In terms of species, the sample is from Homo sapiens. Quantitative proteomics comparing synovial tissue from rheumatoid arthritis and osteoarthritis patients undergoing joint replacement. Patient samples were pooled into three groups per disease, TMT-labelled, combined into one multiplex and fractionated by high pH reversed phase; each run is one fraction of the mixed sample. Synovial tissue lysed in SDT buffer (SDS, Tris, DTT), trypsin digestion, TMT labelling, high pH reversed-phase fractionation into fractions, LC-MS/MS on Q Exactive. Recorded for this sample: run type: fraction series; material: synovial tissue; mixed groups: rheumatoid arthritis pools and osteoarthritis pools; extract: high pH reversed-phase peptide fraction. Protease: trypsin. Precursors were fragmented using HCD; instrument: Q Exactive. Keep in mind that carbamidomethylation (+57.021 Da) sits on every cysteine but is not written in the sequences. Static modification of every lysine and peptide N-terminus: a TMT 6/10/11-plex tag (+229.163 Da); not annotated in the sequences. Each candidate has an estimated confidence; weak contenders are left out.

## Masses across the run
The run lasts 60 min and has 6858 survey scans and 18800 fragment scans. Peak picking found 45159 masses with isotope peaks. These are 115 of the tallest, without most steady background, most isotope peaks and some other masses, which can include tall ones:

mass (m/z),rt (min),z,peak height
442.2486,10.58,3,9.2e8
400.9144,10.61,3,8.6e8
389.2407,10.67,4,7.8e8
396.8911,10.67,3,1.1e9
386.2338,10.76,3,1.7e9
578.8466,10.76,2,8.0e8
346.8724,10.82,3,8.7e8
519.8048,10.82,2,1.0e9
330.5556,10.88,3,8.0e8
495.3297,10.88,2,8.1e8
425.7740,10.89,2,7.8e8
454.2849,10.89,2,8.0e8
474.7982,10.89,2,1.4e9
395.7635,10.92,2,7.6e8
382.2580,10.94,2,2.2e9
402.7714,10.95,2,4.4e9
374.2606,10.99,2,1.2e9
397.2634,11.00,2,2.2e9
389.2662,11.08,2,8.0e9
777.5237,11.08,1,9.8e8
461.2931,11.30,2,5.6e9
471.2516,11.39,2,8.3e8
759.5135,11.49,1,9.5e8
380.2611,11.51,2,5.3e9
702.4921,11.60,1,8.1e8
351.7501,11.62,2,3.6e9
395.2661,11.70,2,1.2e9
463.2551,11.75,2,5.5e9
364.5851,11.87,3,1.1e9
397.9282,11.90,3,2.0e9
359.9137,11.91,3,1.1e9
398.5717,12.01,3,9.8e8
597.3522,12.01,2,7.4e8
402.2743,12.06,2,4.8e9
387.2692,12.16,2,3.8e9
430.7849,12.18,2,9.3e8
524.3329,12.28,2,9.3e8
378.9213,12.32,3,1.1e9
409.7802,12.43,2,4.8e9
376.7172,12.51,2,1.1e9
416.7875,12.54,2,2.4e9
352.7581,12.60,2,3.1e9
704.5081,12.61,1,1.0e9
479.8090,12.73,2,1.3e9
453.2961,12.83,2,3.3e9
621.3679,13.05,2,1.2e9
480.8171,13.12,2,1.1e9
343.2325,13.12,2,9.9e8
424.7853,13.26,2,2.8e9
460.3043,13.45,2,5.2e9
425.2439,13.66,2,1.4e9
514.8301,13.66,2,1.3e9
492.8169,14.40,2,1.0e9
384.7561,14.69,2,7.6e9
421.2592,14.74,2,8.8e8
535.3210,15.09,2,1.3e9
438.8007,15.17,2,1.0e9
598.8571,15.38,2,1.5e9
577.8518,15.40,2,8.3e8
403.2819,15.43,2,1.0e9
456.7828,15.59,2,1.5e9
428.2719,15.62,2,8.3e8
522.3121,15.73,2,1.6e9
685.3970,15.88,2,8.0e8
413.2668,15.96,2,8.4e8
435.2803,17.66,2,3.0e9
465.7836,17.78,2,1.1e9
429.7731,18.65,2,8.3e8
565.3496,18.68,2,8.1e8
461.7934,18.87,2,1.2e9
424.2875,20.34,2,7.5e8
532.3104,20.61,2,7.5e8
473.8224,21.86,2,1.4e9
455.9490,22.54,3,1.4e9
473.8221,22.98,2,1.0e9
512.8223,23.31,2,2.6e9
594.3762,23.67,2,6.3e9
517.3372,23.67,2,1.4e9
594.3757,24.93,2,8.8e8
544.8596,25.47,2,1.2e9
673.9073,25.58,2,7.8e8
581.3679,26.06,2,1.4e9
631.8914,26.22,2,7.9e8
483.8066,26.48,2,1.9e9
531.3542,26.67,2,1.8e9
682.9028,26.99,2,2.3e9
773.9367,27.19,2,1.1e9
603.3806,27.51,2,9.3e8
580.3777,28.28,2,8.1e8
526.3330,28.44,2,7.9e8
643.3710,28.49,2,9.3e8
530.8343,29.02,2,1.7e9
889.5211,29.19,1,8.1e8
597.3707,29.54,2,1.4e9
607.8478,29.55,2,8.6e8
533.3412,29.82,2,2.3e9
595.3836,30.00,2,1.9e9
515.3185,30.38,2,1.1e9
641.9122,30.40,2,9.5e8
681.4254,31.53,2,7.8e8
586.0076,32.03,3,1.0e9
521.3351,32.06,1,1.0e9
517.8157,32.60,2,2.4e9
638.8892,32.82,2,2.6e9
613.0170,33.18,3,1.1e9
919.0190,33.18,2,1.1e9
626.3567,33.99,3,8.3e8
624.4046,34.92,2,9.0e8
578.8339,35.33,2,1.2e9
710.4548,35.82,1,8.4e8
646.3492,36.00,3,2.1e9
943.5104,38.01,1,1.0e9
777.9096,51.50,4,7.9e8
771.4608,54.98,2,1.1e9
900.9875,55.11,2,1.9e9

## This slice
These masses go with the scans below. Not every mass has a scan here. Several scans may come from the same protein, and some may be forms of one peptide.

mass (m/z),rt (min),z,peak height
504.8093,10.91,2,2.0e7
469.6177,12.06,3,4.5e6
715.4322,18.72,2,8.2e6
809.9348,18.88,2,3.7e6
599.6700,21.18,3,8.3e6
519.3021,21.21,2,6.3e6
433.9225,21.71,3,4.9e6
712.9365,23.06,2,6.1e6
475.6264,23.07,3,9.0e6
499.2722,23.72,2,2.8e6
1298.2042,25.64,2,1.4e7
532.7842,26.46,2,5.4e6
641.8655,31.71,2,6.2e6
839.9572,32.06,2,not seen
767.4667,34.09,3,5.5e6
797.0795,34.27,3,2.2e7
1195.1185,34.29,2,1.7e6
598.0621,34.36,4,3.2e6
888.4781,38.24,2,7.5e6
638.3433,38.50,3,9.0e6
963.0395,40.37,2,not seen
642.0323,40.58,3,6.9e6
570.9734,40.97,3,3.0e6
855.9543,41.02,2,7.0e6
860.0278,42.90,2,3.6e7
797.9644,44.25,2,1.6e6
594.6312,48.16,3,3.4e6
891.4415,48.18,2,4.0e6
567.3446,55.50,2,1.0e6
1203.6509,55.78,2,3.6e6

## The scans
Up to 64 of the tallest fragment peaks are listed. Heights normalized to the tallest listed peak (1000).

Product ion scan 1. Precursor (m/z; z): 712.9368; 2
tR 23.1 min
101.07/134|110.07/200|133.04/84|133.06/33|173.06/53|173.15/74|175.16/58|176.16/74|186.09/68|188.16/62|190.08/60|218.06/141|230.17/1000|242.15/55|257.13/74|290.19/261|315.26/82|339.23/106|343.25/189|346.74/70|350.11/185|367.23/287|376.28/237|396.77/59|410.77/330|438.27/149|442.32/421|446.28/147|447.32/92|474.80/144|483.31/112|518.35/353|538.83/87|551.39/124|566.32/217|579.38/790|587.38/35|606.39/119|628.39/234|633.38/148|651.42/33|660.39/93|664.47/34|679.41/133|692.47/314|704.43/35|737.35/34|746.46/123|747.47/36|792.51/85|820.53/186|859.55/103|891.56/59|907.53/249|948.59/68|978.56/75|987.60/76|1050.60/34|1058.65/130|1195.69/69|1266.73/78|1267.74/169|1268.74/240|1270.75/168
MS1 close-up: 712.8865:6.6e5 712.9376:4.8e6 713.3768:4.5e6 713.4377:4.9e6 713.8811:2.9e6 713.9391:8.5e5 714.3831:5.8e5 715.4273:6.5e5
Ions assigned:
- 376.28: y1
- 447.32: y2
- 518.35: y3
- 633.38: y4
- 746.46: y5
- 859.55: y6
- 987.60: y7
- 1058.65: y8
- 367.23: b1
- 438.27: b2
- 566.32: b3
- 679.41: b4
- 907.53: b6
- 978.56: b7
- 339.23: a1
- 651.42: a4
- 704.43: precursor-NH3²⁺
- 101.07: immonium Q
- 110.07: immonium H
- 230.17: cleaved tag
What it could be: {"HAQLLDAAK": 0.99}
Source protein: N-acylglucosamine 2-epimerase (RENBP, P51606)

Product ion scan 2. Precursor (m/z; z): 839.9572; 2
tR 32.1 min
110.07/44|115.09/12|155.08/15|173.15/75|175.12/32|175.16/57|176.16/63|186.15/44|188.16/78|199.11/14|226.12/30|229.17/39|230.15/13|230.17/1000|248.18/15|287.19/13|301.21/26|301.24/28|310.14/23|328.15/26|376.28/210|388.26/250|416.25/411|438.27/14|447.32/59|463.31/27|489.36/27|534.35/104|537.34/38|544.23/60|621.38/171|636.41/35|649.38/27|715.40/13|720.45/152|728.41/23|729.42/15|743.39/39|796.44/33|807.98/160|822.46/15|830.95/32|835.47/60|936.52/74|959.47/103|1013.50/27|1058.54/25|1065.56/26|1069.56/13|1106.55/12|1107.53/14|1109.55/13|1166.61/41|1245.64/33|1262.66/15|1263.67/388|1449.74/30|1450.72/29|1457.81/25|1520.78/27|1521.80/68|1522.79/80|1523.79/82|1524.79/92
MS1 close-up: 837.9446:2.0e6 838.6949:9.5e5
Ions assigned:
- 376.28: y1
- 447.32: y2
- 534.35: y3
- 621.38: y4
- 720.45: y5
- 835.47: y6
- 936.52: y7
- 1065.56: y8
- 1166.61: y9
- 1263.67: y10
- 416.25: b1
- 743.39: b4
- 959.47: b6
- 1058.54: b7
- 388.26: a1
- 715.40: a4
- 830.95: precursor-H2O²⁺
- 199.11: int(PT)
- 310.14: int(PTE-H2O)
- 328.15: int(PTE)
- 544.23: int(PTETD)
- 230.17: cleaved tag
What it could be: {"WPTETDVSSAK": 0.99}
Source protein: Microtubule-associated protein 4 (MAP4, P27816)

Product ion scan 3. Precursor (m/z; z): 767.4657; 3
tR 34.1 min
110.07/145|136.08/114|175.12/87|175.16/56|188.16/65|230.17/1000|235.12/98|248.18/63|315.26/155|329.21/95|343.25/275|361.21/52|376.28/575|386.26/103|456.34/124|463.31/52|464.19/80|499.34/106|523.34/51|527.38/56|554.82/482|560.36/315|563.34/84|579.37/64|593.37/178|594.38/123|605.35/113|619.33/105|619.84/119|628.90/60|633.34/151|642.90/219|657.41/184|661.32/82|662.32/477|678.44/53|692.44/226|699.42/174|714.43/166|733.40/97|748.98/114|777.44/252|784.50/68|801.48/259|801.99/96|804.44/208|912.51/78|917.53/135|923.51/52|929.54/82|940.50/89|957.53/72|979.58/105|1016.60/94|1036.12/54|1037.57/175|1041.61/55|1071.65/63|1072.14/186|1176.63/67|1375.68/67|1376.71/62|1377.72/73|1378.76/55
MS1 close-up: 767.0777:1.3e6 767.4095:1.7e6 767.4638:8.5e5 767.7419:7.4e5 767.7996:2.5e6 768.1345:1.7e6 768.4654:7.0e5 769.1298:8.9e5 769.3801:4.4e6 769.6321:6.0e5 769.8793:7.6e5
Ions assigned:
- 376.28: y1
- 605.35: y3
- 733.40: y4
- 804.44: y5
- 917.53: y6
- 1016.60: y7
- 979.58: y14²⁺
- 343.25: b1
- 456.34: b2
- 527.38: b3
- 699.42: b5
- 593.37: b7²⁺
- 642.90: b8²⁺
- 692.44: b9²⁺
- 748.98: b10²⁺
- 784.50: b11²⁺
- 315.26: a1
- 230.17: cleaved tag
What it could be: {"IIAGDKEVVIAQNDK": 0.99}
Source protein: Protein transport protein Sec31A (SEC31A, O94979)

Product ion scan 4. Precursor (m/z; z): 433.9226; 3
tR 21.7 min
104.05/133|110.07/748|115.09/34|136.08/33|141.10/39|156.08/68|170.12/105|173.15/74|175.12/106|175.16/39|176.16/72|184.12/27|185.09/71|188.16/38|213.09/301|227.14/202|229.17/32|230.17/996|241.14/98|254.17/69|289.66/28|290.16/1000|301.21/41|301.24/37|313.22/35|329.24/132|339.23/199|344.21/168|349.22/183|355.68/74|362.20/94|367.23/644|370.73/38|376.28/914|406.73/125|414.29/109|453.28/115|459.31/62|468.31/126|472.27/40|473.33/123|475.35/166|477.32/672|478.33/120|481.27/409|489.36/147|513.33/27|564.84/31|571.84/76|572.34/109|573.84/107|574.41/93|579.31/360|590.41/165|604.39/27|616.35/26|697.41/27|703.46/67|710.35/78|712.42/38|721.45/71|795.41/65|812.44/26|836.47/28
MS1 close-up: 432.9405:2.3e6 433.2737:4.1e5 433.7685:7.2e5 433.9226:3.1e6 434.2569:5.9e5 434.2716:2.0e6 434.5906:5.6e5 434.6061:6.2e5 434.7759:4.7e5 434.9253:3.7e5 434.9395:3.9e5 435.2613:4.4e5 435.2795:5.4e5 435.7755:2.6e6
Ions assigned:
- 376.28: y1
- 477.32: y2
- 590.41: y3
- 721.45: y4
- 836.47: y5
- 367.23: b1
- 184.12: b1²⁺
- 579.31: b3
- 290.16: b3²⁺
- 710.35: b4
- 355.68: b4²⁺
- 459.31: y2-H2O
- 339.23: a1
- 185.09: int(PD-CO)
- 213.09: int(PD)
- 104.05: immonium M
- 110.07: immonium H
- 230.17: cleaved tag
What it could be: {"HPDMLTK": 0.99}
Source protein: Carboxypeptidase B2 (CPB2, Q96IY4)

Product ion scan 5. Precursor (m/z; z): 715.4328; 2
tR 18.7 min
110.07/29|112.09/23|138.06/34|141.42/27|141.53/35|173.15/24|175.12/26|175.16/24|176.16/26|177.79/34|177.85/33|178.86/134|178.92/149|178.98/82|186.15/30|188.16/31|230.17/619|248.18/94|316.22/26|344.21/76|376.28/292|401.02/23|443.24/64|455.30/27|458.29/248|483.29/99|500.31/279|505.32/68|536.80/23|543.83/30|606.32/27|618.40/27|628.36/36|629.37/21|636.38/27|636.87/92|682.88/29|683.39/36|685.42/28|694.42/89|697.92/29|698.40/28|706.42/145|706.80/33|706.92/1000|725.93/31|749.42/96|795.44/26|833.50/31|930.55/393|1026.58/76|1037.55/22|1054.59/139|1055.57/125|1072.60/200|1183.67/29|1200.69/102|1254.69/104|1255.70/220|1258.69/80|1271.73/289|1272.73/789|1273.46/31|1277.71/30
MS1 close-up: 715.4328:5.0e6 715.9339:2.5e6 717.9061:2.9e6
Ions assigned:
- 376.28: y1
- 505.32: y2
- 618.40: y3
- 833.50: y6
- 930.55: y7
- 543.83: y8²⁺
- 344.21: b1
- 500.31: b2
- 1054.59: b8
- 483.29: b2-NH3
- 636.38: b4-H2O
- 795.44: b6-NH3
- 1037.55: b8-NH3
- 316.22: a1
- 706.42: precursor-H2O²⁺
- 706.92: precursor-NH3²⁺
- 112.09: immonium R-NH3
- 230.17: cleaved tag
What it could be: {"NRPGSALEK": 0.80}
Source protein: Cytochrome b-c1 complex subunit 1, mitochondrial (UQCRC1, P31930), if the peptide is right

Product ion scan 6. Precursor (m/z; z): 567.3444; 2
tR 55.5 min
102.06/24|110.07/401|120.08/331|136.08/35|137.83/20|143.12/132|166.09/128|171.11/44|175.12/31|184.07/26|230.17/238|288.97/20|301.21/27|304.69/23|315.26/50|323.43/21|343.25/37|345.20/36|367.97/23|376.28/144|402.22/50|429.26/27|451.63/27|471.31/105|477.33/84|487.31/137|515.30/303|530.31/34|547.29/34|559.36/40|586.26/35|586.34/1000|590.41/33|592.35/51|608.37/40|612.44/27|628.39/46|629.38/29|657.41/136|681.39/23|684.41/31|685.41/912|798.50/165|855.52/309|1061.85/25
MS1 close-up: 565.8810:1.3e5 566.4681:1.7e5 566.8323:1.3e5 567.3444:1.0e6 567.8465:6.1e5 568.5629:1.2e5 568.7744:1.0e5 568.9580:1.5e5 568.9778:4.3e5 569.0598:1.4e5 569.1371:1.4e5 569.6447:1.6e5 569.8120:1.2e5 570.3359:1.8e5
Ions assigned:
- 166.09: y1
- 345.20: b1
- 402.22: b2
- 515.30: b3
- 586.34: b4
- 685.41: b5
- 798.50: b6
- 855.52: b7
- 487.31: a3
- 657.41: a5
- 143.12: int(GI-CO)
- 171.11: int(GI)
- 120.08: immonium F
- 230.17: cleaved tag
What it could be: {"DGIAVIGIF": 0.55, "DGLAVLGIF": 0.45}
I/L variants: identical fragment masses.
Source protein: Carbonic anhydrase 3 (CA3, P07451) (or a close relative)

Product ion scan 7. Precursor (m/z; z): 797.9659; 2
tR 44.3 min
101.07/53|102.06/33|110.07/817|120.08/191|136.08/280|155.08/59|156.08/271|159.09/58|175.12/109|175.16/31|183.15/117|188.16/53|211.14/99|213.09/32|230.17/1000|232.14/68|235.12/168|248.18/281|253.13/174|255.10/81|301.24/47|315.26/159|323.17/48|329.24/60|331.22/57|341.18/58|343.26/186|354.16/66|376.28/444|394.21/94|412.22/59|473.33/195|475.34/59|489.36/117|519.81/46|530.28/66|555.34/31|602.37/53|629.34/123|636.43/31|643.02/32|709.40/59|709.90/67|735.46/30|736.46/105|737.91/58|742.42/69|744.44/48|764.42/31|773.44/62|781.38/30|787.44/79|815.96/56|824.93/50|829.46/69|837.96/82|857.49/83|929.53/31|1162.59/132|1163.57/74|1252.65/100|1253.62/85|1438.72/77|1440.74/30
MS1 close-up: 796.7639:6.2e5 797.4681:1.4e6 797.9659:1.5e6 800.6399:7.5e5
Ions assigned: nothing assigned
What it could be: no reliable match

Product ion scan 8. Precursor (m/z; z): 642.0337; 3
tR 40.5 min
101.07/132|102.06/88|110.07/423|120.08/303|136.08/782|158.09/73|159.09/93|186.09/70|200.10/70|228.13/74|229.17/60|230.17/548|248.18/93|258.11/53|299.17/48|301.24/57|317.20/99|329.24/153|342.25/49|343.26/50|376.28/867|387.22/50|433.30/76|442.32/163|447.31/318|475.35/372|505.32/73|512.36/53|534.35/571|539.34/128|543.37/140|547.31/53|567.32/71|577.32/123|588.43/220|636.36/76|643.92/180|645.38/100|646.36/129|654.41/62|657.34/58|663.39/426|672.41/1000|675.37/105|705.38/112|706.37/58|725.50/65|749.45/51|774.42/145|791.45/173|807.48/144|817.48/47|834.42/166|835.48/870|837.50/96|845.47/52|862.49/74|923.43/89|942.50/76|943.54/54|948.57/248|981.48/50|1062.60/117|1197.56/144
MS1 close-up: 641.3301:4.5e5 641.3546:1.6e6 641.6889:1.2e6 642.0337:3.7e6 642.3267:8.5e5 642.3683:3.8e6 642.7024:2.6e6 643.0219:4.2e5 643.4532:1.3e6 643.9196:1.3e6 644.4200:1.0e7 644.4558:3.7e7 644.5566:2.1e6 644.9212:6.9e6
Ions assigned:
- 376.28: y1
- 447.31: y2
- 534.35: y3
- 663.39: y4
- 791.45: y5
- 862.49: y6
- 329.24: b1
- 442.32: b2
- 543.37: b3
- 672.41: b4
- 835.48: b5
- 948.57: b6
- 1062.60: b7
- 645.38: y4-H2O
- 646.36: y4-NH3
- 774.42: y5-NH3
- 387.22: y5-H2O²⁺
- 654.41: b4-H2O
- 301.24: a1
- 807.48: a5
- 636.36: precursor-NH3³⁺
- 158.09: int(NA-CO)
- 186.09: int(NA)
- 200.10: int(AQ)
- 228.13: int(LN)
- 258.11: int(QE)
- 299.17: int(LNA)
- 101.07: immonium Q
- 102.06: immonium E
- 136.08: immonium Y
- 230.17: cleaved tag
What it could be: {"VITEYLNAQESAK": 0.99}
Source protein: Staphylococcal nuclease domain-containing protein 1 (SND1, Q7KZF4)
Looks chimeric with: SPYQEFTDHLVK/3 at m/z 641.35, with y2 475.35, b3 577.32, y3 588.43, b4 705.38, b5 834.42, b8 1197.56

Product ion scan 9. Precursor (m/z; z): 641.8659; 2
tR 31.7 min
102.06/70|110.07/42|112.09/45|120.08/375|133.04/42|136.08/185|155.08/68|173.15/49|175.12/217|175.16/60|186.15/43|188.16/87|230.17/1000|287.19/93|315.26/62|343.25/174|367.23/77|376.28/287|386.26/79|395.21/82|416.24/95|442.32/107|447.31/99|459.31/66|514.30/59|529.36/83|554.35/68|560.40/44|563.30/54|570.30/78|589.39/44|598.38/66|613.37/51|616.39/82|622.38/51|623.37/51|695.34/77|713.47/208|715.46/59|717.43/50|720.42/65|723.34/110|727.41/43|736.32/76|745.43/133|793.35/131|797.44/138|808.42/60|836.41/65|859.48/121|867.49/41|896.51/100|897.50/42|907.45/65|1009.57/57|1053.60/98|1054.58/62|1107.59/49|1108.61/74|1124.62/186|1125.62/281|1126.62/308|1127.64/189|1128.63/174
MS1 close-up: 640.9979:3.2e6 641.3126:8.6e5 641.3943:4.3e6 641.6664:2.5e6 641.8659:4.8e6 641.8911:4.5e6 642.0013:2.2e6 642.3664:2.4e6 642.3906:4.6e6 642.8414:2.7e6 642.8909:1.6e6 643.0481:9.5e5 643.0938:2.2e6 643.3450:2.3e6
Ions assigned:
- 376.28: y1
- 447.31: y2
- 560.40: y3
- 720.42: y4
- 867.49: y5
- 287.19: b1
- 416.24: b2
- 563.30: b3
- 723.34: b4
- 836.41: b5
- 907.45: b6
- 695.34: a4
- 808.42: a5
- 102.06: immonium E
- 120.08: immonium F
- 133.04: immonium C(cam)
- 230.17: cleaved tag
What it could be: {"GEFCIAK": 0.99}
Source protein: Staphylococcal nuclease domain-containing protein 1 (SND1, Q7KZF4)

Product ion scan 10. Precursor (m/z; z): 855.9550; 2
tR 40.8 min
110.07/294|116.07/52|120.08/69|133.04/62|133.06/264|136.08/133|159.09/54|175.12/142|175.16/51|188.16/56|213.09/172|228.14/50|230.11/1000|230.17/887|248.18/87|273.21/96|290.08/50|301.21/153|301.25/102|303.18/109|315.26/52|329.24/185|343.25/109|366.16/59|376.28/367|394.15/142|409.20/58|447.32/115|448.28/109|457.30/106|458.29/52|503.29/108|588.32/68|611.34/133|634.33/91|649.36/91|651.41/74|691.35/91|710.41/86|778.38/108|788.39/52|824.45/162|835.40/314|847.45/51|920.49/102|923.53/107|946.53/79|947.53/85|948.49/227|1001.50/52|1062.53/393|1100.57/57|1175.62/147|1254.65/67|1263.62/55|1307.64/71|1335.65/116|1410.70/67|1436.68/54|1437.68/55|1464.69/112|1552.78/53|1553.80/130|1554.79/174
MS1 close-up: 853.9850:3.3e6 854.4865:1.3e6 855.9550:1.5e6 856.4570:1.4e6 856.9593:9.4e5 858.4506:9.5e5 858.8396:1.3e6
Ions assigned:
- 175.12: y1
- 303.18: y2
- 788.39: y6
- 1001.50: y8
- 1100.57: y9
- 1410.70: y11
- 301.21: b1
- 448.28: b2
- 611.34: b3
- 710.41: b4
- 824.45: b5
- 923.53: b6
- 273.21: a1
- 847.45: precursor-NH3²⁺
- 120.08: immonium F
- 136.08: immonium Y
- 230.17: cleaved tag
What it could be: {"AFYVNVLNEEQR": 0.99}
Source protein: Catalase (CAT, P04040)

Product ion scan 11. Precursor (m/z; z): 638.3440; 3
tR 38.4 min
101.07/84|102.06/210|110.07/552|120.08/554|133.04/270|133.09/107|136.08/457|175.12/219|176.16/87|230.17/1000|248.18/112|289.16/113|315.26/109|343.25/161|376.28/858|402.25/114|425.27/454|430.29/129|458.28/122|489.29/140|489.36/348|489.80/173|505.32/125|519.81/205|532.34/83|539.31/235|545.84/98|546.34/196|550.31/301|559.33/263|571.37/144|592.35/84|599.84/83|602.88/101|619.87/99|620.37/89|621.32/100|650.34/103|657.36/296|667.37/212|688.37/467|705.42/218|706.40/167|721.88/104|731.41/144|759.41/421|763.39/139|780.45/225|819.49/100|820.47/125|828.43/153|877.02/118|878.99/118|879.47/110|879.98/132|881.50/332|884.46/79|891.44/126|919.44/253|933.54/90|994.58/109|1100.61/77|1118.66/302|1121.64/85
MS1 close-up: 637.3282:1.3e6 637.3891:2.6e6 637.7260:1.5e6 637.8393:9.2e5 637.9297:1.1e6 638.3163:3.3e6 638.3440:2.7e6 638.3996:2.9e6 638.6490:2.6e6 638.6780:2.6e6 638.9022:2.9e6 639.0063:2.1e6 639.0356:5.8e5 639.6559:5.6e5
Ions assigned:
- 175.12: y1
- 289.16: y2
- 402.25: y3
- 539.31: y4
- 667.37: y5
- 780.45: y6
- 881.50: y7
- 994.58: y8
- 430.29: b2
- 559.33: b3
- 688.37: b4
- 759.41: b5
- 919.44: b6
- 650.34: y5-NH3
- 891.44: a6
- 101.07: immonium Q
- 102.06: immonium E
- 110.07: immonium H
- 133.04: immonium C(cam)
- 230.17: cleaved tag
What it could be: {"SIEEACLTLQHLNR": 0.98}
Source protein: Microtubule-associated protein 1A (MAP1A, P78559)

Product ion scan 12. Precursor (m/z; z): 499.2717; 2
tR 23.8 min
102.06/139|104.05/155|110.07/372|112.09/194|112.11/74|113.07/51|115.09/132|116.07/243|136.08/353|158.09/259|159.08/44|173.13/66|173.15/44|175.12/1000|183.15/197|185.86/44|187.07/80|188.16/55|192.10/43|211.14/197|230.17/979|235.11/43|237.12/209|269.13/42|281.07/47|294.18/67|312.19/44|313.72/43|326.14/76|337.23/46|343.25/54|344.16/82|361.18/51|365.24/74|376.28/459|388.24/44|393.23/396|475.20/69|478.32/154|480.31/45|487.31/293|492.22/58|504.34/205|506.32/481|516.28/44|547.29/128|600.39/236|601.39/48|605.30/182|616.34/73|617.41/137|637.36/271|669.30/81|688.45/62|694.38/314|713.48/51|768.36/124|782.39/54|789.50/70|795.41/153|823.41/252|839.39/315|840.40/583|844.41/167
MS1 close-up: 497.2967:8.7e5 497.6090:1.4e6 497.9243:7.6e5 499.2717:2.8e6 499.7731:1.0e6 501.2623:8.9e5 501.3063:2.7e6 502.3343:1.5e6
Ions assigned: nothing assigned
What it could be: unidentified

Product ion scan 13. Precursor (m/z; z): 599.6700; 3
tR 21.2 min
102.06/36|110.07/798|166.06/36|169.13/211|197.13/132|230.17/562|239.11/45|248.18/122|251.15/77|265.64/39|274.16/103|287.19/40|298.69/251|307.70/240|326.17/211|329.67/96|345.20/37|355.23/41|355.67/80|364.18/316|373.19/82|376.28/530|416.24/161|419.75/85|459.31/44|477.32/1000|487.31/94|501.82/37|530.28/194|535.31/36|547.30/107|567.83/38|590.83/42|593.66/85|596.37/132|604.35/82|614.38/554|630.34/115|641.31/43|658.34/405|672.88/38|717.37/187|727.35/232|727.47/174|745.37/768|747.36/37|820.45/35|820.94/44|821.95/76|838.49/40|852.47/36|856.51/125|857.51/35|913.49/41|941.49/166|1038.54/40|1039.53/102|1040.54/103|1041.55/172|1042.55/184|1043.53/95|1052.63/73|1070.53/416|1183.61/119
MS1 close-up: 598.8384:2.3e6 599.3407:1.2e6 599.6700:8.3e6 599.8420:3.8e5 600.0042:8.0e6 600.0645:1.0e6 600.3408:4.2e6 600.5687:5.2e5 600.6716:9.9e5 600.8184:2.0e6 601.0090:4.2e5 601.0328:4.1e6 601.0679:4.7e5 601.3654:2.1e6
Ions assigned:
- 376.28: y1
- 477.32: y2
- 614.38: y3
- 307.70: y3²⁺
- 727.47: y4
- 856.51: y5
- 1052.63: y7
- 287.19: b1
- 416.24: b2
- 530.28: b3
- 658.34: b4
- 745.37: b5
- 941.49: b7
- 1070.53: b8
- 459.31: y2-H2O
- 596.37: y3-H2O
- 298.69: y3-H2O²⁺
- 355.23: y4-H2O²⁺
- 838.49: y5-H2O
- 419.75: y5-H2O²⁺
- 641.31: b4-NH3
- 727.35: b5-H2O
- 630.34: a4
- 717.37: a5
- 913.49: a7
- 593.66: precursor-H2O³⁺
- 169.13: int(PV-CO)
- 197.13: int(PV)
- 239.11: int(HT)
- 251.15: int(LH)
- 326.17: int(PVE)
- 102.06: immonium E
- 110.07: immonium H
- 230.17: cleaved tag
What it could be: {"GENQSPVELHTK": 0.99}
Source protein: Carbonic anhydrase 3 (CA3, P07451)

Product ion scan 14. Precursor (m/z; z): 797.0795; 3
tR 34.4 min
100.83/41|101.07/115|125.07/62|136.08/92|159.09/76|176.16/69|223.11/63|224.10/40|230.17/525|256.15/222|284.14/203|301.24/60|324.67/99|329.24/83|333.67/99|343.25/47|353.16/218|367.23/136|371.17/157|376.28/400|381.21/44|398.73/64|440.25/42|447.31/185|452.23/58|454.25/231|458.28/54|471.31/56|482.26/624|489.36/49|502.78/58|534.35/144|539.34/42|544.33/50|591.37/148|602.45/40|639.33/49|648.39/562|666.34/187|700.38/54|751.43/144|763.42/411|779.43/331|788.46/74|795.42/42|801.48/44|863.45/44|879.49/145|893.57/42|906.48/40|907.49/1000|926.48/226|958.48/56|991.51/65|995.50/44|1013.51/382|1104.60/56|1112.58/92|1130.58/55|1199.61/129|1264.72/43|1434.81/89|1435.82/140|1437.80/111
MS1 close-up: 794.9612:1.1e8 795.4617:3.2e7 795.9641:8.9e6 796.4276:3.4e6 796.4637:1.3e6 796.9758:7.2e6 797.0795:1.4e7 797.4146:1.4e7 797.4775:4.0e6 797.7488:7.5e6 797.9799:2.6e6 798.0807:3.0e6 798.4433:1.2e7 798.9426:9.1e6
Ions assigned:
- 376.28: y1
- 447.31: y2
- 534.35: y3
- 591.37: y4
- 648.39: y5
- 763.42: y6
- 926.48: y7
- 1013.51: y8
- 1112.58: y9
- 1199.61: y10
- 367.23: b1
- 482.26: b2
- 666.34: b4
- 333.67: b4²⁺
- 779.43: b5
- 907.49: b6
- 454.25: b6²⁺
- 502.78: b7²⁺
- 639.33: b9²⁺
- 995.50: y8-H2O
- 324.67: b4-H2O²⁺
- 381.21: b5-H2O²⁺
- 751.43: a5
- 879.49: a6
- 256.15: int(PW-CO)
- 284.14: int(PW)
- 353.16: int(PWS-H2O)
- 371.17: int(PWS)
- 101.07: immonium Q
- 136.08: immonium Y
- 159.09: immonium W
- 230.17: cleaved tag
What it could be: {"HDPSLQPWSVSYDGGSAK": 0.99}
Source protein: Carbonic anhydrase 3 (CA3, P07451)
Looks chimeric with: VENQYQLLK/2 at m/z 796.98, with b2 458.28, y2 489.36, y3 602.45, b4 700.38, b5 863.45, y5 893.57, b6 991.51, b7 1104.60

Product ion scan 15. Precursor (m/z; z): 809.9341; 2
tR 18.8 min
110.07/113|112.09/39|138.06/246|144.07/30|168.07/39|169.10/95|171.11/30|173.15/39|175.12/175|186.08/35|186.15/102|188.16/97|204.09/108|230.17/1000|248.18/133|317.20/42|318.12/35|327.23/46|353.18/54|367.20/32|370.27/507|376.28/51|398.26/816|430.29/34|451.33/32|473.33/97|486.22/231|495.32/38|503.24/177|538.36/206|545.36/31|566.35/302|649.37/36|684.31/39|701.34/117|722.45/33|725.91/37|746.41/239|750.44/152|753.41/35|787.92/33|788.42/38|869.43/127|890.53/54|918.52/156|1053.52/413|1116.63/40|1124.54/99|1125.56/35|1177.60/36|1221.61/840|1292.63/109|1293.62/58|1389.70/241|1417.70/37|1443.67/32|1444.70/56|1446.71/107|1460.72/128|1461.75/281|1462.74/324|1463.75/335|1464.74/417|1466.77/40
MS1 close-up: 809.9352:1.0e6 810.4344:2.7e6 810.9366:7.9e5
Ions assigned:
- 175.12: y1
- 503.24: y4
- 701.34: y6
- 869.43: y8
- 1053.52: y10
- 1124.54: y11
- 1221.61: y12
- 327.23: b1
- 398.26: b2
- 495.32: b3
- 566.35: b4
- 750.44: b6
- 918.52: b8
- 1116.63: b10
- 318.12: y2-NH3
- 486.22: y4-NH3
- 684.31: y6-NH3
- 370.27: a2
- 538.36: a4
- 722.45: a6
- 890.53: a8
- 169.10: int(AP)
- 353.18: int(PAPS)
- 367.20: int(PAPT)
- 112.09: immonium R-NH3
- 230.17: cleaved tag
What it could be: {"PAPAPSPAPTPACR": 0.99}
Source protein: N-acylglucosamine 2-epimerase (RENBP, P51606)

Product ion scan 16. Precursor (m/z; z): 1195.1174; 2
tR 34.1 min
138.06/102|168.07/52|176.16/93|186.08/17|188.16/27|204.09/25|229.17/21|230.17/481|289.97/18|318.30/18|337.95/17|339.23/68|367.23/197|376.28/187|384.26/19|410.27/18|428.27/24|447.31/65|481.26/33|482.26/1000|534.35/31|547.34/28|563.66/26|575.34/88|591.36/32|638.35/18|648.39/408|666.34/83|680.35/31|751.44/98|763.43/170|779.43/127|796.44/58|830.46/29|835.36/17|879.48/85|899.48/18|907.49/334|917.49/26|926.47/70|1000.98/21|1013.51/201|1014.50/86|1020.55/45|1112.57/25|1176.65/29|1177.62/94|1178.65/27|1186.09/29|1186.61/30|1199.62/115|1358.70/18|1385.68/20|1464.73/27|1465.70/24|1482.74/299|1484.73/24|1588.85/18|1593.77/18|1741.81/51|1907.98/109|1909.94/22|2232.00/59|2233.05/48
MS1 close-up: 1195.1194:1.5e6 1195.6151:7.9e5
Same neutral mass as scan 14, in a different charge state and at about the same time. Recurring here: scan 14's y3, y4, y5, y6, y7, y8, y9 and y10.
Ions assigned:
- 376.28: y1
- 447.31: y2
- 534.35: y3
- 591.36: y4
- 648.39: y5
- 763.43: y6
- 926.47: y7
- 1013.51: y8
- 1112.57: y9
- 1199.62: y10
- 1385.68: y11
- 1482.74: y12
- 1907.98: y16
- 367.23: b1
- 482.26: b2
- 666.34: b4
- 779.43: b5
- 907.49: b6
- 1741.81: b13
- 1464.73: y12-H2O
- 1465.70: y12-NH3
- 1593.77: y13-NH3
- 1358.70: b10-H2O
- 680.35: b10-NH3²⁺
- 339.23: a1
- 638.35: a4
- 1186.09: precursor-H2O²⁺
- 1186.61: precursor-NH3²⁺
- 230.17: cleaved tag
What it could be: {"HDPSLQPWSVSYDGGSAK": 0.99}
Source protein: Carbonic anhydrase 3 (CA3, P07451)

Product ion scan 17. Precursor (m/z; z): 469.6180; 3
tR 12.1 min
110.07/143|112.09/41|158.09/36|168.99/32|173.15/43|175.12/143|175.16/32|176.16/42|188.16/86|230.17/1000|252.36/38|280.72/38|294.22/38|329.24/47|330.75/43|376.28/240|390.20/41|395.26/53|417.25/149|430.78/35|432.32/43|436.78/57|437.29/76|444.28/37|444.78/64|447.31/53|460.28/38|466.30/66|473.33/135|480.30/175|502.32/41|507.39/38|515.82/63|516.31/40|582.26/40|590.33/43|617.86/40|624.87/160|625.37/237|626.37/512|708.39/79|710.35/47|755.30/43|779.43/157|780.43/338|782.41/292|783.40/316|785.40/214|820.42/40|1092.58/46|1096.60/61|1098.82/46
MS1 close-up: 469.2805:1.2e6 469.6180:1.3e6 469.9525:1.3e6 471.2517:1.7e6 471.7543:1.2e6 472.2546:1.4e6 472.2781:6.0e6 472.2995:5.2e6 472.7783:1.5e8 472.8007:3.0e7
Ions assigned:
- 175.12: y1
- 590.33: y6
- 820.42: y8
- 294.22: b1²⁺
- 444.78: b4²⁺
- 480.30: b5²⁺
- 515.82: b6²⁺
- 158.09: y1-NH3
- 112.09: immonium R-NH3
- 230.17: cleaved tag
What it could be: {"KTEAAATTR": 0.85}
Source protein: Microtubule-associated protein 4 (MAP4, P27816)

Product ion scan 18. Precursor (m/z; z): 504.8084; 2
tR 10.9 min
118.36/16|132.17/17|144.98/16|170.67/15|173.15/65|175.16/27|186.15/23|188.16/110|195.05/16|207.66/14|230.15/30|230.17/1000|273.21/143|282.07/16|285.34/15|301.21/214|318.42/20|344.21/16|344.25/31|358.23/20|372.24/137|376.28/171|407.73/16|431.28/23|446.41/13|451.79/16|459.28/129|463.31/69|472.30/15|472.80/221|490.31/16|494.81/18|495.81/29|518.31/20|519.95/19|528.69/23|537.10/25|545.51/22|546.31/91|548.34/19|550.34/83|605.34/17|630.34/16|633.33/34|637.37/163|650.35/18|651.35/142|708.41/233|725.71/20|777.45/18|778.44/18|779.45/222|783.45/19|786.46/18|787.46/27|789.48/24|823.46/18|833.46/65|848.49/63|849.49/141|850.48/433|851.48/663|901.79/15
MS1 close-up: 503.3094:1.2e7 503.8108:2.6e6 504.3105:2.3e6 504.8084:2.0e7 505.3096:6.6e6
Ions assigned:
- 550.34: y4
- 637.37: y5
- 708.41: y6
- 301.21: b1
- 372.24: b2
- 459.28: b3
- 273.21: a1
- 344.25: a2
- 431.28: a3
- 495.81: precursor-H2O²⁺
- 230.17: cleaved tag
What it could be: {"AASVYIR": 0.80}
Source protein: WD repeat-containing protein 19 (WDR19, Q8NEZ3), if the peptide is right

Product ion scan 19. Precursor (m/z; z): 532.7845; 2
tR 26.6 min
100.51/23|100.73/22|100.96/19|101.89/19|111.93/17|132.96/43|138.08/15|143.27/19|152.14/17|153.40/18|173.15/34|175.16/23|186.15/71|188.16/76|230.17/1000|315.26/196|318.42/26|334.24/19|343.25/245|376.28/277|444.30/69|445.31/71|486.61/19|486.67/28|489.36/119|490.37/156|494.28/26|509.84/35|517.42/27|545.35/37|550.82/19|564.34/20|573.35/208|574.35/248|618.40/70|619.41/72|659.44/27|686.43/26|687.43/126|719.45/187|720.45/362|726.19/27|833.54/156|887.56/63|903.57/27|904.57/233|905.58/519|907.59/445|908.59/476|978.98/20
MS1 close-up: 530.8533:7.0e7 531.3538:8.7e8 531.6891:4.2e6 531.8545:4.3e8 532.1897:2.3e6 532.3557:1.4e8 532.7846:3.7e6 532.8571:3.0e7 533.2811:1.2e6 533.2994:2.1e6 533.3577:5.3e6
Ions assigned: nothing assigned
What it could be: no peptide assigned

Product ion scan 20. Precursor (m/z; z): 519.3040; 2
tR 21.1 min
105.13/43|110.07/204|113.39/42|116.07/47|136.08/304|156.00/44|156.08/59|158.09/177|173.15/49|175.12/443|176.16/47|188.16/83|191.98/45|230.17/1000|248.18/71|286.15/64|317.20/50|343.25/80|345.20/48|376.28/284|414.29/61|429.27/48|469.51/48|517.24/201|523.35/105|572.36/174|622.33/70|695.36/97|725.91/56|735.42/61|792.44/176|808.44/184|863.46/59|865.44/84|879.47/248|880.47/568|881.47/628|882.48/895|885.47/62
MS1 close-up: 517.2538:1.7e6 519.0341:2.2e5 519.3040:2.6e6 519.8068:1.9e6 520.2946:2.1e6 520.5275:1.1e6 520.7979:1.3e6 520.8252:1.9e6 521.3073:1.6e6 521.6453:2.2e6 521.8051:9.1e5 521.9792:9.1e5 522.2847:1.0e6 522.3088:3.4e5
Ions assigned:
- 175.12: y1
- 695.36: y7
- 343.25: b1
- 414.29: b2
- 572.36: b4
- 735.42: b5
- 792.44: b6
- 158.09: y1-NH3
- 286.15: y3-NH3
- 136.08: immonium Y
- 230.17: cleaved tag
What it could be: {"LASAYGAR": 0.85}
Source protein: Galectin-3-binding protein (LGALS3BP, Q08380)

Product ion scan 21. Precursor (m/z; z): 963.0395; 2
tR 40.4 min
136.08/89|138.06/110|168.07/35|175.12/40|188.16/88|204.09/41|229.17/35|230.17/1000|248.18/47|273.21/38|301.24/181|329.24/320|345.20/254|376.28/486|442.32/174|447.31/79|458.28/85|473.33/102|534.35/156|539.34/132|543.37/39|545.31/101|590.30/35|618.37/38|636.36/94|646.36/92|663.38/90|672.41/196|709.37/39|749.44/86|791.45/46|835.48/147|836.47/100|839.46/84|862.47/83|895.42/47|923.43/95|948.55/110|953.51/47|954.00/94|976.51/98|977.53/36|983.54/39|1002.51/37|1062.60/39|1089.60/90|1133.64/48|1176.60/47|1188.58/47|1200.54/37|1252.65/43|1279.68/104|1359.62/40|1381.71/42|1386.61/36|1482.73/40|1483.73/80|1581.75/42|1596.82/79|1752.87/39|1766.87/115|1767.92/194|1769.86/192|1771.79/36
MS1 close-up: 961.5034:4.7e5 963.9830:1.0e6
Ions assigned:
- 376.28: y1
- 447.31: y2
- 534.35: y3
- 663.38: y4
- 791.45: y5
- 862.47: y6
- 976.51: y7
- 1089.60: y8
- 545.31: y8²⁺
- 1252.65: y9
- 1381.71: y10
- 329.24: b1
- 442.32: b2
- 543.37: b3
- 672.41: b4
- 835.48: b5
- 948.55: b6
- 1062.60: b7
- 1133.64: b8
- 646.36: y4-NH3
- 301.24: a1
- 136.08: immonium Y
- 230.17: cleaved tag
What it could be: {"VITEYLNAQESAK with an M+1 precursor": 0.90}
Source protein: Staphylococcal nuclease domain-containing protein 1 (SND1, Q7KZF4)

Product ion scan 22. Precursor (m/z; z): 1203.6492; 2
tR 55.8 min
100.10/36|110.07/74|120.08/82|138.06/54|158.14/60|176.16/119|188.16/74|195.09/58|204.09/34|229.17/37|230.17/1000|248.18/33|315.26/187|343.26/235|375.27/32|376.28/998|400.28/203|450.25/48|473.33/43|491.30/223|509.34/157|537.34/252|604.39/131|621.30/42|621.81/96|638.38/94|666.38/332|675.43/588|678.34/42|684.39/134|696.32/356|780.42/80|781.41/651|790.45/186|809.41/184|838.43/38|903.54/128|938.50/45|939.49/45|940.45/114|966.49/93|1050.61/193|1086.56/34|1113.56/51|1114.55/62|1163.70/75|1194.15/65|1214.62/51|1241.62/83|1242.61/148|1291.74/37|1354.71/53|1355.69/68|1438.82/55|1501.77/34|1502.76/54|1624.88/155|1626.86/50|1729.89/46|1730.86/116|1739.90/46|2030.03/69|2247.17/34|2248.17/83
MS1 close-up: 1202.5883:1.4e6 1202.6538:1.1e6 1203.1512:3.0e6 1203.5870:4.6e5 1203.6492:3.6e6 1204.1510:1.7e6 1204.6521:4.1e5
Ions assigned:
- 376.28: y1
- 491.30: y2
- 604.39: y3
- 675.43: y4
- 790.45: y5
- 903.54: y6
- 1050.61: y7
- 1163.70: y8
- 1291.74: y9
- 1438.82: y10
- 1624.88: y12
- 1739.90: y13
- 343.26: b1
- 400.28: b2
- 537.34: b3
- 666.38: b4
- 781.41: b5
- 838.43: b6
- 1114.55: b8
- 1242.61: b9
- 621.81: b9²⁺
- 1355.69: b10
- 678.34: b10²⁺
- 1502.76: b11
- 1730.86: b13
- 2030.03: b16
- 315.26: a1
- 509.34: a3
- 638.38: a4
- 1194.15: precursor-H2O²⁺
- 195.09: int(GH)
- 110.07: immonium H
- 120.08: immonium F
- 230.17: cleaved tag
What it could be: {"IGHEN(deam)GEFQIFLDALDK with an M+1 precursor": 0.90}
Source protein: Carbonic anhydrase 3 (CA3, P07451)

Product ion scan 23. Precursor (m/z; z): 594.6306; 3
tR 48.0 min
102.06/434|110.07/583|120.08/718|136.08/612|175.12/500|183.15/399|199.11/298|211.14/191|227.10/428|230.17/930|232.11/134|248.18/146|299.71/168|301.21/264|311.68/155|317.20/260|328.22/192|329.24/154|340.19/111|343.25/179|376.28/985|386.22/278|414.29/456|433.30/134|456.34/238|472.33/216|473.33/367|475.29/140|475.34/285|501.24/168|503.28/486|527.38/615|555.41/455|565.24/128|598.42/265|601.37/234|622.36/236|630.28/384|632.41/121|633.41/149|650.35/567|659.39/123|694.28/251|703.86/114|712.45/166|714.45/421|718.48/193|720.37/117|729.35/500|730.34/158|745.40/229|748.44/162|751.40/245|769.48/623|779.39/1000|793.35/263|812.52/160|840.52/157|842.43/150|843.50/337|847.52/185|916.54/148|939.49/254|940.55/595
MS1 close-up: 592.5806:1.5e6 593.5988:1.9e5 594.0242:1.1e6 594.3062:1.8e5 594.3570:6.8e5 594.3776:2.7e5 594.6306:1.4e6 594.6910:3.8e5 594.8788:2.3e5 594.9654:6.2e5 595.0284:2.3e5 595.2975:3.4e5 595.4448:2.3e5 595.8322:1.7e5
Ions assigned:
- 175.12: y1
- 565.24: y4
- 694.28: y5
- 793.35: y6
- 317.20: b1
- 503.28: b2
- 650.35: b3
- 779.39: b4
- 386.22: y3-CH4SO
- 501.24: y4-CH4SO
- 630.28: y5-CH4SO
- 729.35: y6-CH4SO
- 939.49: y8-CH4SO
- 475.29: a2
- 622.36: a3
- 751.40: a4
- 340.19: int(EPL)
- 102.06: immonium E
- 120.08: immonium F
- 230.17: cleaved tag
What it could be: {"SWFEPLVEDM(ox)QR": 0.99}
Source protein: Apolipoprotein E (APOE, P02649)

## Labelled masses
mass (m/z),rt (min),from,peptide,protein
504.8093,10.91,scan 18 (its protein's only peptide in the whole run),AASVYIR (uncertain),"WDR19, if the peptide is right (rests on one peptide)"
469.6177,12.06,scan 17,KTEAAATTR,MAP4
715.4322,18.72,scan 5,NRPGSALEK (uncertain),"UQCRC1, if the peptide is right"
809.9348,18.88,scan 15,PAPAPSPAPTPACR,RENBP
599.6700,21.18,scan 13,GENQSPVELHTK,CA3
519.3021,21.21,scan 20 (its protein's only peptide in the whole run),LASAYGAR,LGALS3BP (rests on one peptide)
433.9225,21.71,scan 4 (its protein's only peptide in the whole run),HPDMLTK,CPB2 (rests on one peptide)
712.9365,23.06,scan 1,HAQLLDAAK,RENBP
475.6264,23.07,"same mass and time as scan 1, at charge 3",HAQLLDAAK,RENBP
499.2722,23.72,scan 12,no label,-
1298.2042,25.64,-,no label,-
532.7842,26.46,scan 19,no label,-
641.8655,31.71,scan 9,GEFCIAK,SND1
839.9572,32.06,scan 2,WPTETDVSSAK,MAP4
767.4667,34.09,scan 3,IIAGDKEVVIAQNDK,SEC31A
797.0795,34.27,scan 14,HDPSLQPWSVSYDGGSAK,CA3
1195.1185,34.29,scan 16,HDPSLQPWSVSYDGGSAK,CA3
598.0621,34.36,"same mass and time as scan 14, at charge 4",HDPSLQPWSVSYDGGSAK,CA3
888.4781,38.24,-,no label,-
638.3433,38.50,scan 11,SIEEACLTLQHLNR,MAP1A
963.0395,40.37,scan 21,VITEYLNAQESAK with an M+1 precursor,SND1
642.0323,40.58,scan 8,VITEYLNAQESAK,SND1
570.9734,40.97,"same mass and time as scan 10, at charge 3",AFYVNVLNEEQR,CAT
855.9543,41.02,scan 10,AFYVNVLNEEQR,CAT
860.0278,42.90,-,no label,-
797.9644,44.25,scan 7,no label,-
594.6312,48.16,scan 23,SWFEPLVEDM(ox)QR,APOE
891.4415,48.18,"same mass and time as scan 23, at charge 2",SWFEPLVEDM(ox)QR,APOE
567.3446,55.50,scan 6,DGIAVIGIF (I or L uncertain),CA3 (or a close relative)
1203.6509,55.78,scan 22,IGHEN(deam)GEFQIFLDALDK with an M+1 precursor,CA3

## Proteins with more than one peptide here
- Scans 1 and 15: 2 peptides of N-acylglucosamine 2-epimerase (RENBP, P51606). These scans cover residues 87-95 and 411-424 of its 427 residues.
- Scans 2 and 17: 2 peptides of Microtubule-associated protein 4 (MAP4, P27816). These scans cover residues 322-332 and 959-967 of its 1152 residues.
- Scans 6, 13, 14, 16 and 22: 4 peptides of Carbonic anhydrase 3 (CA3, P07451). These scans cover residues 25-36, 40-57, 138-146 and 149-165 of its 260 residues. 1 of the peptides could also come from a close relative.
- Scans 8, 9 and 21: 2 peptides of Staphylococcal nuclease domain-containing protein 1 (SND1, Q7KZF4). These scans cover residues 733-739 and 874-886 of its 910 residues.